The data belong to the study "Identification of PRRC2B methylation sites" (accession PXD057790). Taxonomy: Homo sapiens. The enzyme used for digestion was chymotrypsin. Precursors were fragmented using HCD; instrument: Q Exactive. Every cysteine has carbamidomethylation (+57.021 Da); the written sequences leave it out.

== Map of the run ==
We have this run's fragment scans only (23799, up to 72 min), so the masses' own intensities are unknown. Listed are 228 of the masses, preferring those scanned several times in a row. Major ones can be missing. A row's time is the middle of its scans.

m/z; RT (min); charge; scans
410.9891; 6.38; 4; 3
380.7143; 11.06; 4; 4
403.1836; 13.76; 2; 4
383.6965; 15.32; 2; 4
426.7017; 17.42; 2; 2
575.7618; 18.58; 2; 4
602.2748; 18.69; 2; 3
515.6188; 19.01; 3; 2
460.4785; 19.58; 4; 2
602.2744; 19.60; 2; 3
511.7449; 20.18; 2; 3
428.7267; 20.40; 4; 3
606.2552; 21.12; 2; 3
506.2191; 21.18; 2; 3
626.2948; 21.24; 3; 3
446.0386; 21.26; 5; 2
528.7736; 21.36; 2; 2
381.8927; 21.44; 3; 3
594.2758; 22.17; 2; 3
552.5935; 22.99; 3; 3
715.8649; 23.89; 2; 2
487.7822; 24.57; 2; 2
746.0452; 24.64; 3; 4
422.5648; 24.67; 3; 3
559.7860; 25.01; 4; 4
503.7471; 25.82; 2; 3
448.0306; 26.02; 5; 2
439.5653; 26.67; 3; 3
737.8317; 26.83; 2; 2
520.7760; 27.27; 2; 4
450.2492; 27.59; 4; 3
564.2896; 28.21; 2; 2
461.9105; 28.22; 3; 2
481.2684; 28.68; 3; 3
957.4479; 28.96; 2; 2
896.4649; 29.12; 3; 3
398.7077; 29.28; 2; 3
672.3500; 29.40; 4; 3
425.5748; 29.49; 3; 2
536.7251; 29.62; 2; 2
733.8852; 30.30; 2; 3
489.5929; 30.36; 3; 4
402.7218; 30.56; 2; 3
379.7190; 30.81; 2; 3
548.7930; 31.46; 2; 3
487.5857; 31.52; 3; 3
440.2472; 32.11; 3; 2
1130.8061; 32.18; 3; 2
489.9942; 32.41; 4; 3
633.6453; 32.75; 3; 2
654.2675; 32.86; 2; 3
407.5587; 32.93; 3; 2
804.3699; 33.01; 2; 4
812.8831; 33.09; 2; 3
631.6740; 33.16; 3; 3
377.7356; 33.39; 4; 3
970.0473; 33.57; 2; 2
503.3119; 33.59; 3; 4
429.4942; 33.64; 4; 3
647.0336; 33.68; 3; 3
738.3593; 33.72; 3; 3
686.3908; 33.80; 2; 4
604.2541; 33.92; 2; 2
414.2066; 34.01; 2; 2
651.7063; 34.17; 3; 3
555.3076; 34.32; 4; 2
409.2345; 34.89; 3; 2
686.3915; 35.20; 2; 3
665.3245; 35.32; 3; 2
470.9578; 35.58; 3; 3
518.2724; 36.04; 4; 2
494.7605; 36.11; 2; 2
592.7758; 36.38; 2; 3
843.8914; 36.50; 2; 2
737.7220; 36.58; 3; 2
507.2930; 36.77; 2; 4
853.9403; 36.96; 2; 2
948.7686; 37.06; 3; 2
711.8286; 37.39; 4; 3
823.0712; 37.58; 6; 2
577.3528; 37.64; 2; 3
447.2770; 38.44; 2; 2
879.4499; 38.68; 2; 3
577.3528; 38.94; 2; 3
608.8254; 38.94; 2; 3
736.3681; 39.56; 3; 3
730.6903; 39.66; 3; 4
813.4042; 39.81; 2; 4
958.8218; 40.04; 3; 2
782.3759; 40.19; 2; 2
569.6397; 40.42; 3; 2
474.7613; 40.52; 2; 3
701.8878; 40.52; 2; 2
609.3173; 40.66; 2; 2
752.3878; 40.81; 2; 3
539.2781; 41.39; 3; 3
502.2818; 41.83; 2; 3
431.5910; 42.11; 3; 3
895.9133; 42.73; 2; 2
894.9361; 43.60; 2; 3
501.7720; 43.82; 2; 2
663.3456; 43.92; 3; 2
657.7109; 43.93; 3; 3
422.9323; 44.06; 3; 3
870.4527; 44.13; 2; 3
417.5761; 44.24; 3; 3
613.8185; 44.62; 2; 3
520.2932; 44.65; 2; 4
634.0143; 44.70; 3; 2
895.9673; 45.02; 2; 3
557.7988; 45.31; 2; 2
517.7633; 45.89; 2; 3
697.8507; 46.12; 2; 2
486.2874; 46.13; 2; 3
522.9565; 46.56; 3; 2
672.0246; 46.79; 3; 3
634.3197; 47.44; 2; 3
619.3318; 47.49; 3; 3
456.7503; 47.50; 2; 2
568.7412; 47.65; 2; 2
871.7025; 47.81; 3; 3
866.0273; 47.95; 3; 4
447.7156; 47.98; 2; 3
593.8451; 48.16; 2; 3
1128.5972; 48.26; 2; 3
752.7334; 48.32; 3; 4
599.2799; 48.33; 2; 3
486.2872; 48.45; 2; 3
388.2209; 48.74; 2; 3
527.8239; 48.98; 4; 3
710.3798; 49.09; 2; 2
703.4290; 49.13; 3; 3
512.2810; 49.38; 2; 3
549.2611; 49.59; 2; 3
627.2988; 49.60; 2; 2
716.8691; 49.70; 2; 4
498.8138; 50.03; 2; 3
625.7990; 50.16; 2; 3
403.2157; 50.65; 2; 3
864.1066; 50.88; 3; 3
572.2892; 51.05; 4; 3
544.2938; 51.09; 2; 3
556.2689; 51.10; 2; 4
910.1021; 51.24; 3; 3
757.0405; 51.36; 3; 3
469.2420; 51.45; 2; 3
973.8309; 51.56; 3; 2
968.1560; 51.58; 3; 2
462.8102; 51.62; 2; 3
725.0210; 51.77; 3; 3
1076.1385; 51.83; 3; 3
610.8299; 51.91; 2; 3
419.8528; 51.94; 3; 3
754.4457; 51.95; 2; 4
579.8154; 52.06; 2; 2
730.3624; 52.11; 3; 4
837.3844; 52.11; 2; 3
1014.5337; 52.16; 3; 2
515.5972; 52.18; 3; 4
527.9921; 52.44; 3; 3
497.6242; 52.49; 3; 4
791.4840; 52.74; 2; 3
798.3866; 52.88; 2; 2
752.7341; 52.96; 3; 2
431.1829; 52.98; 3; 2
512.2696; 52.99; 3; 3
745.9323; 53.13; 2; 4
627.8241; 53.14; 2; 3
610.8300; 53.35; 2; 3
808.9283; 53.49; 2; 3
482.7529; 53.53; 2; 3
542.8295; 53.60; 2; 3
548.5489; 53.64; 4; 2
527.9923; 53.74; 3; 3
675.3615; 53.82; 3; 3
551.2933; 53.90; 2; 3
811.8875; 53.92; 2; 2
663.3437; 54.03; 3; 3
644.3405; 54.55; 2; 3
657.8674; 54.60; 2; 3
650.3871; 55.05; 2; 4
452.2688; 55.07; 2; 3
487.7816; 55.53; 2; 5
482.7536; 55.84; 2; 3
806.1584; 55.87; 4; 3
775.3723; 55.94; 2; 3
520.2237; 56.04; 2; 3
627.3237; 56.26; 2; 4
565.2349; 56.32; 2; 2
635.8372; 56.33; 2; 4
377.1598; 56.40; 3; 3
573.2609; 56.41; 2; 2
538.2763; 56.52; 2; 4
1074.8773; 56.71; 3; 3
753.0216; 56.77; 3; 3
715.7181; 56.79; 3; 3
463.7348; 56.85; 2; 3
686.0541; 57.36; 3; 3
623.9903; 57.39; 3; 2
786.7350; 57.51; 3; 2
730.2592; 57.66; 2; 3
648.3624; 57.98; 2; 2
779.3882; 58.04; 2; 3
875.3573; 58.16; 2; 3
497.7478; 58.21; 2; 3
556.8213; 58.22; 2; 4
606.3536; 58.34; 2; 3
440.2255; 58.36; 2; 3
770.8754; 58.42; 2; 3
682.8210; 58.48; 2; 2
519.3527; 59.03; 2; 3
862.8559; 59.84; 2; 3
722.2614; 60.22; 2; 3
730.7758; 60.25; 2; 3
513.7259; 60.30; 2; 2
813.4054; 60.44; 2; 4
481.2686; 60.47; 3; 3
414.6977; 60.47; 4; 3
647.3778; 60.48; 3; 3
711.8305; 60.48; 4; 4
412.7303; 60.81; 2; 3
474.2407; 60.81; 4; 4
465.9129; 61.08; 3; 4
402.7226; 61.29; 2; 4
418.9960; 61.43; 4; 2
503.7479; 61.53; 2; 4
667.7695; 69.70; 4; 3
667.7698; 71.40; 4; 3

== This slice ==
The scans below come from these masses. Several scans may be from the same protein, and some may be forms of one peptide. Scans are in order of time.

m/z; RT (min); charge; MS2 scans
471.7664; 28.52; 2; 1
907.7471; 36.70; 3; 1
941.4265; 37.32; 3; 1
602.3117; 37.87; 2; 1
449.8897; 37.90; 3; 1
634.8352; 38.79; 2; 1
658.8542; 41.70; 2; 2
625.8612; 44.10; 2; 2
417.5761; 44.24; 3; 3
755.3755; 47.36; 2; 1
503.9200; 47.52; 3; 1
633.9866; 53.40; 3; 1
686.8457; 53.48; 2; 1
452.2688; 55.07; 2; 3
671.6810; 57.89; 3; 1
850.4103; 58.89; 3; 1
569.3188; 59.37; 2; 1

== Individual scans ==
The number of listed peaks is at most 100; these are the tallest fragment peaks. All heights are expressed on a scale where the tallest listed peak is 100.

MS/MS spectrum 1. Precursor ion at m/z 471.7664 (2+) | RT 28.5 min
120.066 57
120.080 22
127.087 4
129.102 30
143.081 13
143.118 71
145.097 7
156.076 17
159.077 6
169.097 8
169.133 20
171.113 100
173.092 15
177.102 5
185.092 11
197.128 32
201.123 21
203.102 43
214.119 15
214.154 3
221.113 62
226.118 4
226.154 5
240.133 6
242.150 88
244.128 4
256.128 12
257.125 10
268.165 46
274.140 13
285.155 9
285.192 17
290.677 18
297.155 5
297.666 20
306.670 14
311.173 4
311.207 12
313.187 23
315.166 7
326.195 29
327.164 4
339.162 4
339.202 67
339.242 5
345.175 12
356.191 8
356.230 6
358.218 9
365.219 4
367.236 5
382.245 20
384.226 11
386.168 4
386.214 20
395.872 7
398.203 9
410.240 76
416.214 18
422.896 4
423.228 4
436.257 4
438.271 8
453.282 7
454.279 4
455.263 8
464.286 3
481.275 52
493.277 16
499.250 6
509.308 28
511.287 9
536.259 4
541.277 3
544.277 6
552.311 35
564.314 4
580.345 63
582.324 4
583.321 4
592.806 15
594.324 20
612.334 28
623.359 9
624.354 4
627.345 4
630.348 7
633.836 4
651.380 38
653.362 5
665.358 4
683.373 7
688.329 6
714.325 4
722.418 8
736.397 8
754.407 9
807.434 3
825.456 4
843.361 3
Fragment annotation:
- 120.066: y1
- 143.081: internal AA
- 143.118: a2
- 145.097: internal AT-CO
- 169.097: internal AP
- 169.133: internal PV-CO
- 171.113: b2
- 173.092: internal AT
- 197.128: internal PV
- 203.102: y2-H2O
- 214.119: internal AAA
- 214.154: a3
- 221.113: y2
- 226.118: internal AAT-H2O
- 240.133: internal AAP
- 242.150: b3
- 244.128: internal AAT
- 268.165: internal APV
- 274.140: y3-H2O
- 285.192: a4
- 311.173: internal AAAP
- 313.187: b4
- 315.166: internal AAAT
- 339.202: internal AAPV
- 345.175: y4-H2O
- 382.245: a5
- 410.240: b5
- 416.214: y5-H2O
- 509.308: b6
- 511.287: internal PVAAAT
- 580.345: b7
- 612.334: y7-H2O
- 630.348: y7
- 651.380: b8
- 683.373: y8-H2O
- 722.418: b9
- 754.407: y9-H2O
ID: VAAAPVAAATT (prob. 0.99)
Source protein: Large ribosomal subunit protein uL10 (RPLP0, P05388)

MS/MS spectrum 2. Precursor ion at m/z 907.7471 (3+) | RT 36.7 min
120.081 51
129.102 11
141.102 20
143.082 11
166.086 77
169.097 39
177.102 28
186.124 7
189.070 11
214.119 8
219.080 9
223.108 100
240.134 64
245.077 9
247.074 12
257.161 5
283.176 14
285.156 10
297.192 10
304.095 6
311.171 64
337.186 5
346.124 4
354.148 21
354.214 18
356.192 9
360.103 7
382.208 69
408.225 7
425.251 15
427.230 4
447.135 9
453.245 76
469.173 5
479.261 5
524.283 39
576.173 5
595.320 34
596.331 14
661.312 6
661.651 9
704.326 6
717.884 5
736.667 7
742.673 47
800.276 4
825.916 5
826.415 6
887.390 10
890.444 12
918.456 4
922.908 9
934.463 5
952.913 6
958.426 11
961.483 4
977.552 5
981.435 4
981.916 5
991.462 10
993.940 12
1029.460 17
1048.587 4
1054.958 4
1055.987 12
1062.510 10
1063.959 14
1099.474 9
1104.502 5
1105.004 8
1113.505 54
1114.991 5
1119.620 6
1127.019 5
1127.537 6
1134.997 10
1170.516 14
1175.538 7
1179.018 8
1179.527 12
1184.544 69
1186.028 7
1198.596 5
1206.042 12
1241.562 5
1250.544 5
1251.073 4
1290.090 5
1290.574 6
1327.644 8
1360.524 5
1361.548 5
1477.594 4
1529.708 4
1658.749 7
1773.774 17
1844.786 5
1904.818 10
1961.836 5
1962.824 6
Fragment annotation:
- 120.081: immonium F
- 141.102: internal AP-CO
- 143.082: b2
- 166.086: y1
- 169.097: internal AP
- 189.070: internal MG
- 214.119: internal AAA
- 219.080: internal DM-CO
- 223.108: y2
- 240.134: b3
- 245.077: internal DE
- 247.074: internal DM
- 283.176: a4
- 285.156: internal AAAA
- 297.192: internal PAK
- 304.095: internal DMG
- 311.171: b4
- 346.124: internal EES
- 354.148: y3
- 354.214: a5
- 360.103: internal DED
- 382.208: b5
- 425.251: a6
- 447.135: internal SDED
- 453.245: b6
- 469.173: y4
- 524.283: b7
- 595.320: b8
- 800.276: y7
- 961.483: b20++
- 1054.958: y19-H2O++
- 1062.510: b22++
- 1063.959: y19++
- 1099.474: y20++
- 1119.620: b13
- 1127.019: b23++
- 1134.997: y21++
- 1170.516: y22++
- 1175.538: b24-H2O++
- 1184.544: b24++
- 1206.042: y23++
- 1241.562: y24++
- 1290.090: y25++
ID: AAPAAAAAPAKVEAKEESEESDEDMGF (prob. 0.99)
Source protein: Large ribosomal subunit protein uL10 (RPLP0, P05388) (or a close relative)

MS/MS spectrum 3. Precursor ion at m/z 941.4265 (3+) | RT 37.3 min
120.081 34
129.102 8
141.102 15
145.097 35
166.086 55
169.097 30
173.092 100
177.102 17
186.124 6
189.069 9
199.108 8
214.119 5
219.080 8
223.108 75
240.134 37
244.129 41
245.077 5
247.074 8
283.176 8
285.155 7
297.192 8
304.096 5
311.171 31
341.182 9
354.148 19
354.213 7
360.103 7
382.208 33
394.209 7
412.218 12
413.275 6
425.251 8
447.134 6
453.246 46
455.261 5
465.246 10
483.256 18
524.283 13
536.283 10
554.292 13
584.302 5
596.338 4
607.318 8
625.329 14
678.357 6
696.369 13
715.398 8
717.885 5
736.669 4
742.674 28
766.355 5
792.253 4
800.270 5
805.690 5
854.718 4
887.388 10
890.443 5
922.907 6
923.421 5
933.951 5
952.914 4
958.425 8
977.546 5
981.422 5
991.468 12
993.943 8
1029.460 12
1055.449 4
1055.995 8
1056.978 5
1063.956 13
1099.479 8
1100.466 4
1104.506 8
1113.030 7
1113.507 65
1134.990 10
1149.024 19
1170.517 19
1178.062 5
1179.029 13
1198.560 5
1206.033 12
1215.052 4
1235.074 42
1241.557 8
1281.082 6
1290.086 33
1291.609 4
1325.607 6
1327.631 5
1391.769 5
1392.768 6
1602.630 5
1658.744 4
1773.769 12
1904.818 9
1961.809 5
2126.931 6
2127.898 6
Relative to scan 2, the neutral mass is about 101.04 Da heavier. The peaks in common include scan 2's y7, y19++, y20++, y21++, y22++, y23++, y24++ and y25++. Shifted by that mass: that scan's b3 to 341.182 (b4 here), b4 to 412.218 (b5 here), b5 to 483.256 (b6 here), b6 to 554.292 (b7 here), b7 to 625.329 (b8 here).
Fragment annotation:
- 120.081: immonium F
- 141.102: internal AP-CO
- 145.097: a2
- 166.086: y1
- 169.097: internal AP
- 173.092: b2
- 189.069: internal MG
- 214.119: internal AAA
- 219.080: internal DM-CO
- 223.108: y2
- 240.134: internal AAP
- 244.129: b3
- 245.077: internal DE
- 247.074: internal DM
- 285.155: internal AAAA
- 297.192: internal PAK
- 304.096: internal DMG
- 311.171: internal AAPA
- 341.182: b4
- 354.148: y3
- 360.103: internal DED
- 382.208: internal PAAAA
- 394.209: b5-H2O
- 412.218: b5
- 447.134: internal SDED
- 453.246: internal PAAAAA
- 455.261: a6
- 465.246: b6-H2O
- 483.256: b6
- 536.283: b7-H2O
- 554.292: b7
- 596.338: internal PAKVEA
- 607.318: b8-H2O
- 625.329: b8
- 678.357: b9-H2O
- 696.369: b9
- 800.270: y7
- 1055.449: y19-NH3++
- 1063.956: y19++
- 1099.479: y20++
- 1104.506: b23-NH3++
- 1113.030: b23++
- 1134.990: y21++
- 1170.517: y22++
- 1206.033: y23++
- 1235.074: b25++
- 1241.557: y24++
- 1281.082: y25-H2O++
- 1290.086: y25++
- 1325.607: y26++
- 1602.630: y14
- 2126.931: y19
ID: TAAPAAAAAPAKVEAKEESEESDEDMGF (prob. 0.99)
Source protein: Large ribosomal subunit protein uL10 (RPLP0, P05388) (or a close relative)

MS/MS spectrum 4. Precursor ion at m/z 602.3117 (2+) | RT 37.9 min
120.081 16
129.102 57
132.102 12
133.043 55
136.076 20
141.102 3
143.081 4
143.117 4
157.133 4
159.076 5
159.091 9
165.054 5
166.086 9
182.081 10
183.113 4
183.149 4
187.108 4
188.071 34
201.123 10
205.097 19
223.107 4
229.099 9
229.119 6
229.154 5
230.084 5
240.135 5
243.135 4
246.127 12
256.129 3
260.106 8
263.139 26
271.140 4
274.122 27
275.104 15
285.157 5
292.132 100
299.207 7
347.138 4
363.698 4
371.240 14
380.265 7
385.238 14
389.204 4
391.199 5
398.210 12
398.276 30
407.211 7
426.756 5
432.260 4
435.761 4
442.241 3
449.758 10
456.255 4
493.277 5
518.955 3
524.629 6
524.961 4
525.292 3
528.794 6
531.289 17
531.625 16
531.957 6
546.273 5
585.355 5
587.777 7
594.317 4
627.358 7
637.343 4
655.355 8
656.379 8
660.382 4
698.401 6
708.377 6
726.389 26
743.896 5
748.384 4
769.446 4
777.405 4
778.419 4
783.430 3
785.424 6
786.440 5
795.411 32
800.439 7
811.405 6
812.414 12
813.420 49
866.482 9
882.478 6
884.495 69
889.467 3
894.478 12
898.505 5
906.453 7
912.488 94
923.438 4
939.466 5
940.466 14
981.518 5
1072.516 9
Fragment annotation:
- 132.102: y1
- 133.043: immonium C(cam)
- 159.076: a2
- 274.122: y2-H2O
- 285.157: internal NVA
- 292.132: y2
- 347.138: internal SVC
- 363.698: b7++
- 391.199: y3
- 398.210: b8-H2O++
- 407.211: b8++
- 442.241: b4
- 627.358: a6
- 637.343: b6-H2O
- 655.355: b6
- 708.377: b7-H2O
- 726.389: b7
- 785.424: a8
- 795.411: b8-H2O
- 813.420: b8
- 884.495: a9
- 894.478: b9-H2O
- 912.488: b9
- 1072.516: b10
ID: EGVRNVASVCL (prob. 0.99)
Source protein: Large ribosomal subunit protein uL10 (RPLP0, P05388) (or a close relative)

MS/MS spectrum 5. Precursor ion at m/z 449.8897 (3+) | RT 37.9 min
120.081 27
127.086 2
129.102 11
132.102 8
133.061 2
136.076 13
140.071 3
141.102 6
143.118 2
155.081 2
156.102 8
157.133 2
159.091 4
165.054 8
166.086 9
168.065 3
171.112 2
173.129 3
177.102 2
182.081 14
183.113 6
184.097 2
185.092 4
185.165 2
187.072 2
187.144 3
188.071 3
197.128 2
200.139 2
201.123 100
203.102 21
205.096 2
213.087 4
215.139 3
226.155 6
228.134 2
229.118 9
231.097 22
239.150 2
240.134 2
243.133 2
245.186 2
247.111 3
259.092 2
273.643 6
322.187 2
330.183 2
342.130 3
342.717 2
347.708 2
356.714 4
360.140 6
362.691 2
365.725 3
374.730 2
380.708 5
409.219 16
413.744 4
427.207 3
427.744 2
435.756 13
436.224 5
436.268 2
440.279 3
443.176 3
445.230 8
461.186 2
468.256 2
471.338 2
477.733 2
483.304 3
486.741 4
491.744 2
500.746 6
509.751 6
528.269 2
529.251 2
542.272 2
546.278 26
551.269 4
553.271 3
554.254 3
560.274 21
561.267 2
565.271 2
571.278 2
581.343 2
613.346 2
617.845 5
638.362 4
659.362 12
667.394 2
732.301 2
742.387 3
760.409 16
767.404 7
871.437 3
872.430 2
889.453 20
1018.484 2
Fragment annotation:
- 120.081: immonium F
- 166.086: y1
- 187.144: internal IT-CO
- 197.128: internal IT-H2O
- 201.123: a2
- 203.102: internal TE-CO
- 213.087: internal TE-H2O
- 215.139: internal IT
- 229.118: b2
- 231.097: internal TE
- 259.092: internal EE
- 273.643: y4++
- 322.187: y2
- 330.183: y5++
- 342.130: internal TEE-H2O
- 360.140: internal TEE
- 380.708: y6++
- 409.219: y3
- 436.224: y7-H2O++
- 445.230: y7++
- 461.186: internal TEET
- 500.746: y8-H2O++
- 509.751: y8++
- 528.269: y4-H2O
- 529.251: y4-NH3
- 546.278: y4
- 551.269: y9-H2O++
- 560.274: y9++
- 659.362: y5
- 760.409: y6
- 871.437: y7-H2O
- 872.430: y7-NH3
- 889.453: y7
ID: DITEETLHSRF (prob. 0.99)
Source protein: Large ribosomal subunit protein uL10 (RPLP0, P05388)

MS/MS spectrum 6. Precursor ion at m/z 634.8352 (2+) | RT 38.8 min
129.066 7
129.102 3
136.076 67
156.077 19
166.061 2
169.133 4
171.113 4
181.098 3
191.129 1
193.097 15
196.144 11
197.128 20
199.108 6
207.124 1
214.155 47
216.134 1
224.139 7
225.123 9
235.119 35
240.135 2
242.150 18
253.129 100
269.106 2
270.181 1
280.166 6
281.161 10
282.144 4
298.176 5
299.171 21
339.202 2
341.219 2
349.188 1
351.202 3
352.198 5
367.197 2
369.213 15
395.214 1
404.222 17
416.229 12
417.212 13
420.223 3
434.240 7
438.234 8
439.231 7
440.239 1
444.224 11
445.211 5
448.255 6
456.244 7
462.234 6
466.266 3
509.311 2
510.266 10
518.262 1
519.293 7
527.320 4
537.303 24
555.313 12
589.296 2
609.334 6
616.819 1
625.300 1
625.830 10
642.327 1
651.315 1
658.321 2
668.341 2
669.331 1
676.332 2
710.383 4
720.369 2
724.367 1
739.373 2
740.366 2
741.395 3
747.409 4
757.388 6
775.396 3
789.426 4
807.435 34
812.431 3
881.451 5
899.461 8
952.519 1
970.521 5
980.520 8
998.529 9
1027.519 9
Fragment annotation:
- 136.076: immonium Y
- 156.077: y1
- 169.133: internal VP-CO
- 171.113: internal IG
- 181.098: internal PT-H2O
- 197.128: internal VP
- 199.108: internal PT
- 214.155: a2
- 224.139: b2-H2O
- 225.123: b2-NH3
- 235.119: y2-H2O
- 242.150: b2
- 253.129: y2
- 280.166: internal PTV-H2O
- 281.161: b3-H2O
- 282.144: b3-NH3
- 298.176: internal PTV
- 299.171: b3
- 352.198: y3
- 369.213: internal PTVA
- 395.214: y8-H2O++
- 404.222: y8++
- 434.240: a4
- 439.231: y4
- 444.224: b4-H2O
- 445.211: b4-NH3
- 456.244: internal PTVAS
- 462.234: b4
- 510.266: y5
- 555.313: internal PTVASV
- 609.334: y6
- 625.830: precursor-H2O++
- 642.327: b6-H2O
- 710.383: y7
- 741.395: b7-H2O
- 789.426: y8-H2O
- 807.435: y8
- 812.431: b8-H2O
- 899.461: b9-H2O
- 998.529: b10-H2O
- 1027.519: y10
ID: QIGYPTVASVPH (prob. 0.99)
Source protein: Large ribosomal subunit protein uL10 (RPLP0, P05388)

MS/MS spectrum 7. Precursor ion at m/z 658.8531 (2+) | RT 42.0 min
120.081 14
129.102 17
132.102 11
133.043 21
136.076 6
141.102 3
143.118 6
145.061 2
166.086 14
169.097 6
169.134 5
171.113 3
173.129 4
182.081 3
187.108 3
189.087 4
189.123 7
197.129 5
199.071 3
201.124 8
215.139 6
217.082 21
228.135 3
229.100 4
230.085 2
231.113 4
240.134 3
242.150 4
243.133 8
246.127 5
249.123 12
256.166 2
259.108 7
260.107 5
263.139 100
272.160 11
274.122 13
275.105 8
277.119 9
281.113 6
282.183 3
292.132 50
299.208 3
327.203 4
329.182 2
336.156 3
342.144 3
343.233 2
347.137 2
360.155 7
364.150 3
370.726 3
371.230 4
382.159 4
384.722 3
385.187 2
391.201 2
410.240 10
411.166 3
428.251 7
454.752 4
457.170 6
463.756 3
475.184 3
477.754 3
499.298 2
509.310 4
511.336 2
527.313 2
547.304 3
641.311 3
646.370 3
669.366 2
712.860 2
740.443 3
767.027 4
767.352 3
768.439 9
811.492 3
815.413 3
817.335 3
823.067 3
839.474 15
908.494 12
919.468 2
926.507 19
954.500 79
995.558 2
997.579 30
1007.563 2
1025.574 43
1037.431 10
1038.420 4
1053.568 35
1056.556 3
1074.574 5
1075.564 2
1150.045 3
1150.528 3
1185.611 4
Compared with scan 4, the neutral mass is about 113.08 Da heavier. Shared peaks include that scan's y1, y2 and y3. Moved by the same mass, divided by the ion's charge: that scan's b6 to 768.439 (b7 here), b7 to 839.474 (b8 here), b8 to 926.507 (b9 here), b8++ to 463.756 (b9++ here), b9 to 1025.574 (b10 here).
Fragment annotation:
- 132.102: y1
- 133.043: immonium C(cam)
- 215.139: a2
- 243.133: b2
- 272.160: a3
- 274.122: y2-H2O
- 292.132: y2
- 347.137: internal SVC
- 384.722: b7++
- 391.201: y3
- 454.752: b9-H2O++
- 463.756: b9++
- 669.366: b6
- 740.443: a7
- 768.439: b7
- 839.474: b8
- 908.494: b9-H2O
- 926.507: b9
- 997.579: a10
- 1007.563: b10-H2O
- 1025.574: b10
- 1056.556: y10-H2O
- 1074.574: y10
- 1185.611: b11
ID: LEGVRNVASVCL (prob. 0.99)
Source protein: Large ribosomal subunit protein uL10 (RPLP0, P05388) (or a close relative)

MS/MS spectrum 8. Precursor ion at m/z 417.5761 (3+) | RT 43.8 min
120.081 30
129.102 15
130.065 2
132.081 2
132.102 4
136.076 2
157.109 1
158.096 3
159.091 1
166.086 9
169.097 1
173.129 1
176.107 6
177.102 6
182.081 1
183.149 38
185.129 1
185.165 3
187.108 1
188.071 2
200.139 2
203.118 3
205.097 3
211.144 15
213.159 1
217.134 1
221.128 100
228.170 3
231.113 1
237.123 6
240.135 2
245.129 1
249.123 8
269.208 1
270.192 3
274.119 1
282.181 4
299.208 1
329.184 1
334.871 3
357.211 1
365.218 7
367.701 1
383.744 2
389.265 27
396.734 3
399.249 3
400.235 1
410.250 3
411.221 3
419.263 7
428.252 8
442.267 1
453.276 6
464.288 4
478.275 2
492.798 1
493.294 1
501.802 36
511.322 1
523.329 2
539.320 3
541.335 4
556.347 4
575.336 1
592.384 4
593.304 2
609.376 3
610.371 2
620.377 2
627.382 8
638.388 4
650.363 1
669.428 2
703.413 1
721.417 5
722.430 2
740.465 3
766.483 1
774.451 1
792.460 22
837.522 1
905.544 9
Fragment annotation:
- 120.081: immonium F
- 166.086: y1
- 183.149: internal PL-CO
- 185.129: internal LA
- 200.139: internal KA
- 211.144: internal PL
- 217.134: internal FP-CO
- 221.128: a2
- 228.170: internal KV
- 231.113: b2-H2O
- 237.123: y2
- 245.129: internal FP
- 249.123: b2
- 282.181: internal PLA
- 299.208: internal VKA
- 329.184: internal AEK
- 334.871: y9+++
- 357.211: internal EKV
- 365.218: y3
- 396.734: y7++
- 411.221: internal PLAE
- 428.252: internal AEKV
- 442.267: internal LAEK
- 453.276: y8++
- 464.288: y4
- 492.798: y9-H2O++
- 493.294: y9-NH3++
- 501.802: y9++
- 539.320: internal PLAEK
- 575.336: y10++
- 592.384: y5
- 638.388: internal PLAEKV
- 703.413: y6-H2O
- 721.417: y6
- 774.451: y7-H2O
- 792.460: y7
- 905.544: y8
ID: TFPLAEKVKAF (prob. 0.99)
Source protein: Large ribosomal subunit protein uL10 (RPLP0, P05388)

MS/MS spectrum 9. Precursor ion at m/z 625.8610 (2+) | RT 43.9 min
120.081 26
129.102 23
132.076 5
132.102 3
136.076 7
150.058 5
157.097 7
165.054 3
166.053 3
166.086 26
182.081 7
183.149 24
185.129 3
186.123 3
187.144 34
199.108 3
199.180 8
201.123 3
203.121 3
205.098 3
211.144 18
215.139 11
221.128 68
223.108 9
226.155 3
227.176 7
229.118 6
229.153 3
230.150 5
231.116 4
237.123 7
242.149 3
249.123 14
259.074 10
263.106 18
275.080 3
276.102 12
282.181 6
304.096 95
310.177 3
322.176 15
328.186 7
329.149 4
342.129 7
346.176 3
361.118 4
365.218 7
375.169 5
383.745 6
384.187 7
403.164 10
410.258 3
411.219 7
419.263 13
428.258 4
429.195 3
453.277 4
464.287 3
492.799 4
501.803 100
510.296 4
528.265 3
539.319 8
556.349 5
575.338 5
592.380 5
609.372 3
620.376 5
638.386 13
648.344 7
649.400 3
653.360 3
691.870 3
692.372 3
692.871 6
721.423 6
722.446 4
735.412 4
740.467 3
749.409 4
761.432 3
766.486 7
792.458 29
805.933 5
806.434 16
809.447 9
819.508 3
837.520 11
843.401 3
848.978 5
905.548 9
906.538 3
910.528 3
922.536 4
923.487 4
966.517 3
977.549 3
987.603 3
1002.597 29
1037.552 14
The same neutral mass as scan 8, in a different charge state and at about the same time. The peaks in common include that scan's y4, y5, y6, y7, y8, y8++, y9++ and y10++.
Fragment annotation:
- 120.081: immonium F
- 166.086: y1
- 221.128: a2
- 231.116: b2-H2O
- 237.123: y2
- 249.123: b2
- 282.181: internal PLA
- 346.176: b3
- 365.218: y3
- 453.277: y8++
- 464.287: y4
- 492.799: y9-H2O++
- 501.803: y9++
- 539.319: internal PLAEK
- 575.338: y10++
- 592.380: y5
- 638.386: internal PLAEKV
- 721.423: y6
- 792.458: y7
- 905.548: y8
- 1002.597: y9
ID: TFPLAEKVKAF (prob. 0.99)
Source protein: Large ribosomal subunit protein uL10 (RPLP0, P05388)

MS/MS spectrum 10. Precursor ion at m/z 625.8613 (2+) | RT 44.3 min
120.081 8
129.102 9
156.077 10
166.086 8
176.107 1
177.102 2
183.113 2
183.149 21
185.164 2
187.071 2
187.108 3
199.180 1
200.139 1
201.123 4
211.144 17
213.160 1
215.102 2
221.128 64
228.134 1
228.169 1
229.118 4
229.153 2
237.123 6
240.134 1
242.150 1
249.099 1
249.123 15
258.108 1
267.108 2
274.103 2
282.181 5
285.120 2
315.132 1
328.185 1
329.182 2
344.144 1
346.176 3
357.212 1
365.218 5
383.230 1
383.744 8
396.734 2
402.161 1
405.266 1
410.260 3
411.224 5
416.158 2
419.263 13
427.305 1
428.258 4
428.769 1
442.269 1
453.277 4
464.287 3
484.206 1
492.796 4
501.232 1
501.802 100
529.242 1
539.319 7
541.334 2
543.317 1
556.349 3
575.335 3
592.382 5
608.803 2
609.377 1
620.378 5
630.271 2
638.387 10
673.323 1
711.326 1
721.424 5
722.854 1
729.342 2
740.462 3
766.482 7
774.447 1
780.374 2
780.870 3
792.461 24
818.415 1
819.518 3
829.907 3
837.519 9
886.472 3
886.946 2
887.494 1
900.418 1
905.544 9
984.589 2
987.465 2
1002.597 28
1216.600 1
Same precursor as scan 9 and at about the same time. Shared peaks include that scan's y5, y6, y7, y8, y8++, y9, y9++ and y10++.
Fragment annotation:
- 120.081: immonium F
- 166.086: y1
- 183.149: internal PL-CO
- 200.139: internal KA
- 211.144: internal PL
- 221.128: a2
- 228.169: internal KV
- 237.123: y2
- 249.123: b2
- 282.181: internal PLA
- 329.182: internal AEK
- 346.176: b3
- 357.212: internal EKV
- 365.218: y3
- 396.734: y7++
- 411.224: internal PLAE
- 427.305: internal KVKA
- 453.277: y8++
- 464.287: y4
- 492.796: y9-H2O++
- 501.802: y9++
- 539.319: internal PLAEK
- 543.317: b10++
- 575.335: y10++
- 592.382: y5
- 638.387: internal PLAEKV
- 721.424: y6
- 774.447: y7-H2O
- 792.461: y7
- 905.544: y8
- 984.589: y9-H2O
- 1002.597: y9
ID: TFPLAEKVKAF (prob. 0.99)
Source protein: Large ribosomal subunit protein uL10 (RPLP0, P05388)

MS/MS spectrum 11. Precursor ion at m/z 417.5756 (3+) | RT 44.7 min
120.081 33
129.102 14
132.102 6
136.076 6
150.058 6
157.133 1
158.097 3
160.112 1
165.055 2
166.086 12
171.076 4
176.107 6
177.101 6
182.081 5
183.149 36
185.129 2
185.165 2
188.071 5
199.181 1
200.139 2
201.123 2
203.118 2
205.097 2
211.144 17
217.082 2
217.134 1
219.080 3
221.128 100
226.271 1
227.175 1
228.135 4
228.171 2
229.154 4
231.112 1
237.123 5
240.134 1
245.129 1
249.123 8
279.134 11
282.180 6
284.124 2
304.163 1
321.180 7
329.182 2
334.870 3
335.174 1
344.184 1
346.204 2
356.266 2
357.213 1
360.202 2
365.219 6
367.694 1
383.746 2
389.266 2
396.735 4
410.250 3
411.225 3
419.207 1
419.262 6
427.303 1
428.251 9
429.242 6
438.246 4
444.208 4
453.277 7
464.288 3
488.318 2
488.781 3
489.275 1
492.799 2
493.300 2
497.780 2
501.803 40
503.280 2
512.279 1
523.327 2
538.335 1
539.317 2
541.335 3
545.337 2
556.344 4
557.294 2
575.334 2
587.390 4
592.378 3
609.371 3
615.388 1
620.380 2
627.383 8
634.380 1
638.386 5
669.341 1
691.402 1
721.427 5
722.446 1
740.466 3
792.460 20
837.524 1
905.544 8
Same precursor as scan 8. The peaks in common include that scan's y6, y7, y7++, y8, y8++, y9++, y9+++ and y10++.
Fragment annotation:
- 120.081: immonium F
- 157.133: internal LA-CO
- 166.086: y1
- 183.149: internal PL-CO
- 185.129: internal LA
- 200.139: internal KA
- 211.144: internal PL
- 217.134: internal FP-CO
- 221.128: a2
- 228.171: internal KV
- 231.112: b2-H2O
- 237.123: y2
- 245.129: internal FP
- 249.123: b2
- 282.180: internal PLA
- 329.182: internal AEK
- 334.870: y9+++
- 356.266: internal KVK
- 357.213: internal EKV
- 365.219: y3
- 396.735: y7++
- 411.225: internal PLAE
- 427.303: internal KVKA
- 428.251: internal AEKV
- 453.277: y8++
- 464.288: y4
- 492.799: y9-H2O++
- 493.300: y9-H2O++ M+1
- 501.803: y9++
- 539.317: internal PLAEK
- 575.334: y10++
- 592.378: y5
- 638.386: internal PLAEKV
- 721.427: y6
- 792.460: y7
- 905.544: y8
ID: TFPLAEKVKAF (prob. 0.99)
Source protein: Large ribosomal subunit protein uL10 (RPLP0, P05388)

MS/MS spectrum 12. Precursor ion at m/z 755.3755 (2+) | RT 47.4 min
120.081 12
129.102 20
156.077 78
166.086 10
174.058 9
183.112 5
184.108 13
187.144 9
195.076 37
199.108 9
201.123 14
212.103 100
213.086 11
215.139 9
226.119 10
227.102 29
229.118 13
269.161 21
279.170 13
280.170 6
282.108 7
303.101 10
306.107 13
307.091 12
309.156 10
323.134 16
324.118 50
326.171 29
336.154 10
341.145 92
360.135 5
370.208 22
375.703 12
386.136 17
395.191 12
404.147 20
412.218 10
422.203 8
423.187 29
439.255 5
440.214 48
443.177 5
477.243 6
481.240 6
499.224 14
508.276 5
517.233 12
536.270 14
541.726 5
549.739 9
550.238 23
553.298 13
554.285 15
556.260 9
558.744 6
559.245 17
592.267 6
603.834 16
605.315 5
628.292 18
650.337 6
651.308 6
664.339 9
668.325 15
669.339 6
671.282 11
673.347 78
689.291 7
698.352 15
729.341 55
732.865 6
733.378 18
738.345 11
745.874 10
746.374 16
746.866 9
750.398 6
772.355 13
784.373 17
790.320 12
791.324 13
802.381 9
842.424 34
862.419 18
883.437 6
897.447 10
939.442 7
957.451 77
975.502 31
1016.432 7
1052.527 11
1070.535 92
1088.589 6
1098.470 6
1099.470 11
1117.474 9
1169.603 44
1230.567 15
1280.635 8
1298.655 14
Fragment annotation:
- 156.077: y1
- 184.108: a2
- 187.144: internal IT-CO
- 195.076: b2-NH3
- 199.108: internal PE-CO
- 201.123: internal EV-CO
- 212.103: b2
- 215.139: internal IT
- 227.102: internal PE
- 229.118: internal EV
- 269.161: y2
- 323.134: b3-H2O
- 324.118: b3-NH3
- 326.171: internal PEV
- 341.145: b3
- 370.208: y3
- 412.218: a4
- 422.203: b4-H2O
- 423.187: b4-NH3
- 439.255: internal PEVL
- 440.214: b4
- 481.240: y4-H2O
- 536.270: b5-NH3
- 553.298: b5
- 554.285: internal PEVLD
- 628.292: y5
- 668.325: b6
- 698.352: y12++
- 729.341: y6
- 746.374: precursor-H2O++
- 746.866: precursor-NH3++
- 842.424: y7
- 939.442: y8-H2O
- 957.451: y8
- 1052.527: y9-H2O
- 1070.535: y9
- 1169.603: y10
- 1280.635: y11-H2O
- 1298.655: y11
ID: NPEVLDITEETLH (prob. 0.99)
Source protein: Large ribosomal subunit protein uL10 (RPLP0, P05388)

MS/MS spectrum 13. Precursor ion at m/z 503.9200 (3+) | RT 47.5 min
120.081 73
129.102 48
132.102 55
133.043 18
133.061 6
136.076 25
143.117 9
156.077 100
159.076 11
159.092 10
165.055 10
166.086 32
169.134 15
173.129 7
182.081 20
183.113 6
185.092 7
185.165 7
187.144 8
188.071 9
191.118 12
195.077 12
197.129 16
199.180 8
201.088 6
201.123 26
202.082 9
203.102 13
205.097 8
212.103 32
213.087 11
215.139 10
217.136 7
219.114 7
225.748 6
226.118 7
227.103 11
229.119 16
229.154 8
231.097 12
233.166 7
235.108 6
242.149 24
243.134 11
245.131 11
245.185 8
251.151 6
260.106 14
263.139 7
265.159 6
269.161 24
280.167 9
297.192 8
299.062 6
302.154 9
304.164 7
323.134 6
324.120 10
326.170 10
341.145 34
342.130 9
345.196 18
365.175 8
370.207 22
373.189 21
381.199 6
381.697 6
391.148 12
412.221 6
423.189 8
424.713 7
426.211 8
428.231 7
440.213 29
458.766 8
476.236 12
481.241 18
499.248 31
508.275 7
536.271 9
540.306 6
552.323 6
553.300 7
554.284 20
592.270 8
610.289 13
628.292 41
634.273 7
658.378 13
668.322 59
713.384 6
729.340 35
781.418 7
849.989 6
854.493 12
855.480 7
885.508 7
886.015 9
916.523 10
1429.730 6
Same neutral mass as scan 12, at another charge and at about the same time. Shared peaks include that scan's b4, b5, b6, y1, y2, y3, y5 and y6.
Fragment annotation:
- 156.077: y1
- 195.077: b2-NH3
- 212.103: b2
- 251.151: y2-H2O
- 269.161: y2
- 323.134: b3-H2O
- 324.120: b3-NH3
- 326.170: internal PEV
- 341.145: b3
- 365.175: y6++
- 370.207: y3
- 412.221: a4
- 423.189: b4-NH3
- 440.213: b4
- 481.241: y4-H2O
- 499.248: y4
- 536.271: b5-NH3
- 553.300: b5
- 554.284: internal PEVLD
- 610.289: y5-H2O
- 628.292: y5
- 668.322: b6
- 729.340: y6
- 781.418: b7
ID: NPEVLDITEETLH (prob. 0.99)
Source protein: Large ribosomal subunit protein uL10 (RPLP0, P05388)

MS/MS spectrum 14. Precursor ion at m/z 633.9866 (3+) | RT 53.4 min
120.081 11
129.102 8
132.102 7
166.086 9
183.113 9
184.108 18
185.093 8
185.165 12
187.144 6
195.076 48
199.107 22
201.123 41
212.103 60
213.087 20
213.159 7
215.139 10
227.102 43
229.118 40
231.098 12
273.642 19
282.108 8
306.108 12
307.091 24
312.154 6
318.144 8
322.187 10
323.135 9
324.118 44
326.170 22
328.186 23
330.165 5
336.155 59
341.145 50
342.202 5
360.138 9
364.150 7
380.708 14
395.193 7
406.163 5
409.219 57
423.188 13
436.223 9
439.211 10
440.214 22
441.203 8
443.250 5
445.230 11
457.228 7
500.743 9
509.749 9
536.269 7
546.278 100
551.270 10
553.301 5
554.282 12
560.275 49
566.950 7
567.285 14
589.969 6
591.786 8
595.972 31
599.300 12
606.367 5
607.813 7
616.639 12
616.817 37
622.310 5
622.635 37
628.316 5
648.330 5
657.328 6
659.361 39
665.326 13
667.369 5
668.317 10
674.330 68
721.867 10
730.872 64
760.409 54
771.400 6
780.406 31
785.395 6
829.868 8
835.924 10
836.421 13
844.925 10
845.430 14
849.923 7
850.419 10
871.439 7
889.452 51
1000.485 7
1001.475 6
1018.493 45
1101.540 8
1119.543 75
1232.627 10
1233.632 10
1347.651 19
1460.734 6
Against scan 13, the neutral mass is about 390.20 Da heavier. Shared peaks include that scan's b2, b3, b4 and b5. Shifted by that mass: that scan's y1 to 546.278 (y4 here), y2 to 659.361 (y5 here), y3 to 760.409 (y6 here), y4 to 889.452 (y7 here), y5 to 1018.493 (y8 here).
Fragment annotation:
- 120.081: immonium F
- 166.086: y1
- 184.108: a2
- 185.165: internal VL-CO
- 187.144: internal IT-CO
- 195.076: b2-NH3
- 199.107: internal PE-CO
- 201.123: internal EV-CO
- 212.103: b2
- 213.087: internal TE-H2O
- 213.159: internal VL
- 215.139: internal IT
- 227.102: internal PE
- 229.118: internal EV
- 231.098: internal TE
- 273.642: y4++
- 312.154: internal DIT-H2O
- 322.187: y2
- 323.135: b3-H2O
- 324.118: b3-NH3
- 326.170: internal PEV
- 328.186: internal VLD
- 330.165: internal DIT
- 341.145: b3
- 342.202: internal EVL
- 360.138: internal TEE
- 380.708: y6++
- 409.219: y3
- 423.188: b4-NH3
- 436.223: y7-H2O++
- 440.214: b4
- 443.250: internal LDIT
- 445.230: y7++
- 457.228: internal EVLD
- 500.743: y8-H2O++
- 509.749: y8++
- 536.269: b5-NH3
- 546.278: y4
- 551.270: y9-H2O++
- 553.301: b5
- 554.282: internal PEVLD
- 560.275: y9++
- 595.972: y15+++
- 607.813: y10-H2O++
- 616.817: y10++
- 628.316: precursor-NH3+++
- 659.361: y5
- 665.326: y11-H2O++
- 667.369: internal PEVLDI
- 674.330: y11++
- 721.867: y12-H2O++
- 730.872: y12++
- 760.409: y6
- 771.400: y13-H2O++
- 780.406: y13++
- 835.924: y14-H2O++
- 836.421: y14-NH3++
- 844.925: y14++
- 845.430: y14++ M+1
- 871.439: y7-H2O
- 889.452: y7
- 1000.485: y8-H2O
- 1001.475: y8-NH3
- 1018.493: y8
- 1101.540: y9-H2O
- 1119.543: y9
- 1232.627: y10
- 1233.632: y10 M+1
- 1347.651: y11
- 1460.734: y12
ID: NPEVLDITEETLHSRF (prob. 0.99)
Source protein: Large ribosomal subunit protein uL10 (RPLP0, P05388)

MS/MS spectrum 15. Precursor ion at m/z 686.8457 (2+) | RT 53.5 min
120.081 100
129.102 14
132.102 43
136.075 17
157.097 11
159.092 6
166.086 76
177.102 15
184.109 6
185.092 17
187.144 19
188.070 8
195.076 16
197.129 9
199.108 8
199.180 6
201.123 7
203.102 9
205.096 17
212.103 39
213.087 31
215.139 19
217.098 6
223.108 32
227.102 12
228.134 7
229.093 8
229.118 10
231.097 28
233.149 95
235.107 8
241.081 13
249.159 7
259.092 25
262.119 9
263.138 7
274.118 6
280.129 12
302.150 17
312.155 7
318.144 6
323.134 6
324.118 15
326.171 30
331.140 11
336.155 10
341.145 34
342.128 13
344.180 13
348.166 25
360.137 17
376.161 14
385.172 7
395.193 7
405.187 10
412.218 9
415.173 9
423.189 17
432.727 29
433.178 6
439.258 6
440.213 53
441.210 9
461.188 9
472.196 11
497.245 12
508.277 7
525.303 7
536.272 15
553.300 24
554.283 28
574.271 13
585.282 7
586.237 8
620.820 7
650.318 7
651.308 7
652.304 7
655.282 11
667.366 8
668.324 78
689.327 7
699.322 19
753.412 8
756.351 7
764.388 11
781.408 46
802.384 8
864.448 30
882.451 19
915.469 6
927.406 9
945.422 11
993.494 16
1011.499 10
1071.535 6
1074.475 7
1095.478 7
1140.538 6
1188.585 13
Against scan 12, the neutral mass is about 137.06 Da lighter. The peaks in common include scan 12's b2, b3, b4, b5 and b6. Moved by the same mass: scan 12's y2 to 132.102 (y1 here), y3 to 233.149 (y2 here).
Fragment annotation:
- 132.102: y1
- 184.109: a2
- 195.076: b2-NH3
- 212.103: b2
- 215.139: y2-H2O
- 233.149: y2
- 323.134: b3-H2O
- 324.118: b3-NH3
- 326.171: internal PEV
- 341.145: b3
- 342.128: internal TEE-H2O
- 344.180: y3-H2O
- 360.137: internal TEE
- 412.218: a4
- 423.189: b4-NH3
- 439.258: internal PEVL
- 440.213: b4
- 461.188: internal TEET
- 525.303: a5
- 536.272: b5-NH3
- 553.300: b5
- 554.283: internal PEVLD
- 574.271: y5-H2O
- 650.318: b6-H2O
- 667.366: internal PEVLDI
- 668.324: b6
- 753.412: a7
- 764.388: b7-NH3
- 781.408: b7
- 802.384: y7-H2O
- 864.448: b8-H2O
- 882.451: b8
- 915.469: y8-H2O
- 993.494: b9-H2O
- 1011.499: b9
- 1140.538: b10
ID: NPEVLDITEETL (prob. 0.99)
Source protein: Large ribosomal subunit protein uL10 (RPLP0, P05388)

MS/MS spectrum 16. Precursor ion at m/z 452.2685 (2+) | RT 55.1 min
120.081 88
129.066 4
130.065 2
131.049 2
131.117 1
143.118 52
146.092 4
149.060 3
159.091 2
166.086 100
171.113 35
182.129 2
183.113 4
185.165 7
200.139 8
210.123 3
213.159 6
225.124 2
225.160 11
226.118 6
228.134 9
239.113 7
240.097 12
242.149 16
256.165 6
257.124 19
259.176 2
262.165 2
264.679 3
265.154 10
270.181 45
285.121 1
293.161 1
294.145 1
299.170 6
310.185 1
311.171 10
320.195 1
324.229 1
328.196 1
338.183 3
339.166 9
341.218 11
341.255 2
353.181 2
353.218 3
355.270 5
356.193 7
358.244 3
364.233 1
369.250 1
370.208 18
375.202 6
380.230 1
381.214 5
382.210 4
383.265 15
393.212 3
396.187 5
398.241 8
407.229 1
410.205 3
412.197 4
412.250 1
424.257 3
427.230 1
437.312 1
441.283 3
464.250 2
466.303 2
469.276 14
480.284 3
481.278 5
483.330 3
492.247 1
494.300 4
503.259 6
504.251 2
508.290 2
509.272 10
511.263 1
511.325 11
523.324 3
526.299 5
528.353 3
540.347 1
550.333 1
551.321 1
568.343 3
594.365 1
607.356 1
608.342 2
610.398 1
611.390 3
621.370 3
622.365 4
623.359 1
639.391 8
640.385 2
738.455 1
Fragment annotation:
- 120.081: immonium F
- 143.118: a2
- 166.086: y1
- 171.113: b2
- 185.165: internal LV-CO
- 200.139: internal QV-CO
- 213.159: internal LV
- 228.134: internal QV
- 242.149: internal IQ
- 257.124: internal QQ
- 265.154: y2
- 270.181: b3
- 341.218: internal VIQ
- 355.270: a4
- 356.193: internal QQV
- 370.208: internal IQQ
- 375.202: y3-H2O
- 383.265: b4
- 393.212: y3
- 469.276: internal VIQQ
- 483.330: a5
- 494.300: b5-NH3
- 503.259: y4-H2O
- 511.325: b5
- 621.370: b6-H2O
- 738.455: b7
ID: GLVIQQVF (prob. 0.99)
Source protein: Large ribosomal subunit protein uL10 (RPLP0, P05388) (or a close relative)

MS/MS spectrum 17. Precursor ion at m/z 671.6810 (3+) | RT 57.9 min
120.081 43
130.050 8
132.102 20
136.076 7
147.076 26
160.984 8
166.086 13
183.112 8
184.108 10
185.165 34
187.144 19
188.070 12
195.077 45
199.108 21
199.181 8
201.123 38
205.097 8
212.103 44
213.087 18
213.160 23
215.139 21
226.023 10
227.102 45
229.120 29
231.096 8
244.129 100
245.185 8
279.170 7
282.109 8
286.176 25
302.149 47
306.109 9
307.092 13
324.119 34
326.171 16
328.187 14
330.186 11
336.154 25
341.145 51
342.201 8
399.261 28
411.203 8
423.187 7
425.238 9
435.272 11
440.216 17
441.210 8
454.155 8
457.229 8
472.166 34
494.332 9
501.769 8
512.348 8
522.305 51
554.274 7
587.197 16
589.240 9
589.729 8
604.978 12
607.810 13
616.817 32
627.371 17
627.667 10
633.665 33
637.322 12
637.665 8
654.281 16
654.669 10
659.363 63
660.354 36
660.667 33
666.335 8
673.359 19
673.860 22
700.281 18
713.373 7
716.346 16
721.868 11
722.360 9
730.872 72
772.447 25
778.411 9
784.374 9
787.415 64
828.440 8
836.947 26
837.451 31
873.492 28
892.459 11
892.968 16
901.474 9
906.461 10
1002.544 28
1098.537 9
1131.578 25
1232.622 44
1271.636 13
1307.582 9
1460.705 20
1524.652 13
Relative to scan 14, the neutral mass is about 113.08 Da heavier. Shared peaks include scan 14's b2, b3 and b4. Shifted by that mass, divided by the ion's charge: that scan's y1 to 279.170 (y2 here), y2 to 435.272 (y3 here), y3 to 522.305 (y4 here), y4 to 659.363 (y5 here), y4++ to 330.186 (y5++ here).
Fragment annotation:
- 120.081: immonium F
- 132.102: y1
- 184.108: a2
- 185.165: internal VL-CO
- 187.144: internal IT-CO
- 195.077: b2-NH3
- 199.108: internal PE-CO
- 201.123: internal EV-CO
- 212.103: b2
- 213.087: internal TE-H2O
- 213.160: internal VL
- 215.139: internal IT
- 227.102: internal PE
- 229.120: internal EV
- 231.096: internal TE
- 279.170: y2
- 324.119: b3-NH3
- 326.171: internal PEV
- 328.187: internal VLD
- 330.186: y5++
- 341.145: b3
- 342.201: internal EVL
- 423.187: b4-NH3
- 435.272: y3
- 440.216: b4
- 457.229: internal EVLD
- 501.769: y8++
- 522.305: y4
- 607.810: y10-H2O++
- 616.817: y10++
- 633.665: y16+++
- 659.363: y5
- 673.359: y11++
- 673.860: y11++ M+1
- 721.868: y12-H2O++
- 722.360: y12-NH3++
- 730.872: y12++
- 772.447: y6
- 778.411: y13-H2O++
- 787.415: y13++
- 828.440: y14-NH3++
- 836.947: y14++
- 837.451: y14++ M+1
- 873.492: y7
- 892.459: y15-H2O++
- 892.968: y15-H2O++ M+1
- 901.474: y15++
- 1002.544: y8
- 1131.578: y9
- 1232.622: y10
ID: NPEVLDITEETLHSRFL (prob. 0.99)
Source protein: Large ribosomal subunit protein uL10 (RPLP0, P05388)

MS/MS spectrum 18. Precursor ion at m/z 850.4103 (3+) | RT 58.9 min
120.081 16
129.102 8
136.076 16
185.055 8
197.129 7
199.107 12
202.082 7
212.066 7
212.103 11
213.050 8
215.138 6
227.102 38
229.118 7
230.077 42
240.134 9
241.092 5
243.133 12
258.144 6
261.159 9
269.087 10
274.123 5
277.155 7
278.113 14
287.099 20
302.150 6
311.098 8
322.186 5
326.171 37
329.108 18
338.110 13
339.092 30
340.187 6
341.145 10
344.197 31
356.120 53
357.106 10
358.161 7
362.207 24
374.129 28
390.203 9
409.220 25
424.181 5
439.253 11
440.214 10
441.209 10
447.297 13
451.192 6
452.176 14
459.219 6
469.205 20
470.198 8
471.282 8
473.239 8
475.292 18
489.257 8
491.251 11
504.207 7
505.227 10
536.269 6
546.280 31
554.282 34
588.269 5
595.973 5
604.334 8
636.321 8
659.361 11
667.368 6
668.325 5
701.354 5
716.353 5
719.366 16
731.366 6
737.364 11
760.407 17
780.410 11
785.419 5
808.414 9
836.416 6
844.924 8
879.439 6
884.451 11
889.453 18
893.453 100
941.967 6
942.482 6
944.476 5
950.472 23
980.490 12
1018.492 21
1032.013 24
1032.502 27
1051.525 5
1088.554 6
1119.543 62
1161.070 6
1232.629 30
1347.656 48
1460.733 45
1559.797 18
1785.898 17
Compared with scan 14, the neutral mass is about 649.27 Da heavier. The peaks in common include scan 14's y7, y8, y9, y10, y11, y12, y13++ and y14++.
Fragment annotation:
- 120.081: immonium F
- 136.076: immonium Y
- 197.129: internal IT-H2O
- 199.107: internal PE-CO
- 202.082: a2
- 212.066: b2-H2O
- 212.103: internal NP
- 213.050: b2-NH3
- 215.138: internal IT
- 227.102: internal PE
- 229.118: internal EV
- 230.077: b2
- 240.134: internal GSI-H2O
- 258.144: internal GSI
- 269.087: b3-H2O
- 277.155: internal IY
- 278.113: internal YN
- 287.099: b3
- 322.186: y2
- 326.171: internal PEV
- 341.145: internal NPE
- 356.120: b4-H2O
- 357.106: b4-NH3
- 374.129: b4
- 409.220: y3
- 439.253: internal PEVL
- 440.214: internal NPEV
- 469.205: b5-H2O
- 504.207: internal YNPE
- 546.280: y4
- 554.282: internal PEVLD
- 659.361: y5
- 667.368: internal PEVLDI
- 760.407: y6
- 780.410: y13++
- 836.416: y14-NH3++
- 844.924: y14++
- 884.451: y15-H2O++
- 889.453: y7
- 893.453: y15++
- 941.967: y16-NH3++
- 950.472: y16++
- 1018.492: y8
- 1032.013: y17++
- 1088.554: y18++
- 1119.543: y9
- 1232.629: y10
- 1347.656: y11
- 1460.733: y12
- 1559.797: y13
- 1785.898: y15
ID: DNGSIYNPEVLDITEETLHSRF (prob. 0.99)
Source protein: Large ribosomal subunit protein uL10 (RPLP0, P05388)

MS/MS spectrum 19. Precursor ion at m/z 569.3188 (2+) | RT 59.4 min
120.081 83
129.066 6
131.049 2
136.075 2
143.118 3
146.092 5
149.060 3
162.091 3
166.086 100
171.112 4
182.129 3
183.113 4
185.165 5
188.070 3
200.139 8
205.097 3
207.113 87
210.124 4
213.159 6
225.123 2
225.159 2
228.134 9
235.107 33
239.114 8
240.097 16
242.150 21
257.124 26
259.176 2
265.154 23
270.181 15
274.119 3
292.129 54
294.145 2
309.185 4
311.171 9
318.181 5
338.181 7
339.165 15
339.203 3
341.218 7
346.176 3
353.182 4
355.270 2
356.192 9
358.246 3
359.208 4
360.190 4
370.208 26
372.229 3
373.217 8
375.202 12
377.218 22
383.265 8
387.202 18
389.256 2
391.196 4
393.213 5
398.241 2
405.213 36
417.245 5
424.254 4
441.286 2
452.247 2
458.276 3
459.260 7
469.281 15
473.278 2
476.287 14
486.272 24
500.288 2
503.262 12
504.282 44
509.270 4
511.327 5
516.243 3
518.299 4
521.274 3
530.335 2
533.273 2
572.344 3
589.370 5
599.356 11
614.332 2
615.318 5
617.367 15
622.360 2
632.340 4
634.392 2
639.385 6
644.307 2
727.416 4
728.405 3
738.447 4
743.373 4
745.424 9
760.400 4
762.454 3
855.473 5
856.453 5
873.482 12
Compared with scan 16, this peptide measures about 234.10 Da heavier. Shared peaks include scan 16's y1, y2 and y3. Shifted by that mass: that scan's b2 to 405.213 (b4 here), b3 to 504.282 (b5 here), b4 to 617.367 (b6 here), b5 to 745.424 (b7 here).
Fragment annotation:
- 120.081: immonium F
- 143.118: internal GL-CO
- 166.086: y1
- 171.112: internal GL
- 185.165: internal LV-CO
- 200.139: internal QV-CO
- 205.097: internal FG
- 207.113: a2
- 213.159: internal LV
- 228.134: internal QV
- 235.107: b2
- 242.150: internal IQ
- 257.124: internal QQ
- 265.154: y2
- 270.181: internal GLV
- 274.119: b3-H2O
- 292.129: b3
- 318.181: internal FGL
- 341.218: internal VIQ
- 356.192: internal QQV
- 370.208: internal IQQ
- 375.202: y3-H2O
- 377.218: a4
- 383.265: internal GLVI
- 387.202: b4-H2O
- 393.213: y3
- 405.213: b4
- 476.287: a5
- 486.272: b5-H2O
- 503.262: y4-H2O
- 504.282: b5
- 521.274: y4
- 589.370: a6
- 599.356: b6-H2O
- 617.367: b6
- 727.416: b7-H2O
- 745.424: b7
- 855.473: b8-H2O
- 856.453: b8-NH3
- 873.482: b8
ID: SFGLVIQQVF (prob. 0.99)
Source protein: Large ribosomal subunit protein uL10 (RPLP0, P05388) (or a close relative)

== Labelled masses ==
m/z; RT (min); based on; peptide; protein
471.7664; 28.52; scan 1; VAAAPVAAATT; RPLP0
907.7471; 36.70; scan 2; AAPAAAAAPAKVEAKEESEESDEDMGF; RPLP0 (or a close relative)
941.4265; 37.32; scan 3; TAAPAAAAAPAKVEAKEESEESDEDMGF; RPLP0 (or a close relative)
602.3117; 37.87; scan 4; EGVRNVASVCL; RPLP0 (or a close relative)
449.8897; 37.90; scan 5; DITEETLHSRF; RPLP0
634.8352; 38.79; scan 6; QIGYPTVASVPH; RPLP0
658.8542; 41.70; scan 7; LEGVRNVASVCL; RPLP0 (or a close relative)
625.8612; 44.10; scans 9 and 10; TFPLAEKVKAF; RPLP0
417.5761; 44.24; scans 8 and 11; TFPLAEKVKAF; RPLP0
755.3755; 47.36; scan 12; NPEVLDITEETLH; RPLP0
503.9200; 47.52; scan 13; NPEVLDITEETLH; RPLP0
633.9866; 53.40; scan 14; NPEVLDITEETLHSRF; RPLP0
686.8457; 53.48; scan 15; NPEVLDITEETL; RPLP0
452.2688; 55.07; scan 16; GLVIQQVF; RPLP0 (or a close relative)
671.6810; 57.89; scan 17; NPEVLDITEETLHSRFL; RPLP0
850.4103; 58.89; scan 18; DNGSIYNPEVLDITEETLHSRF; RPLP0
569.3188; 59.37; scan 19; SFGLVIQQVF; RPLP0 (or a close relative)

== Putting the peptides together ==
- Scans 1, 2, 3, 4, 5, 6, 7, 8, 9, 10, 11, 12, 13, 14, 15, 16, 17, 18 and 19: 15 peptides of Large ribosomal subunit protein uL10 (RPLP0, P05388). These scans cover residues 184-239, 258-268 and 276-313 of its 317 residues. 6 of the peptides could also come from a close relative.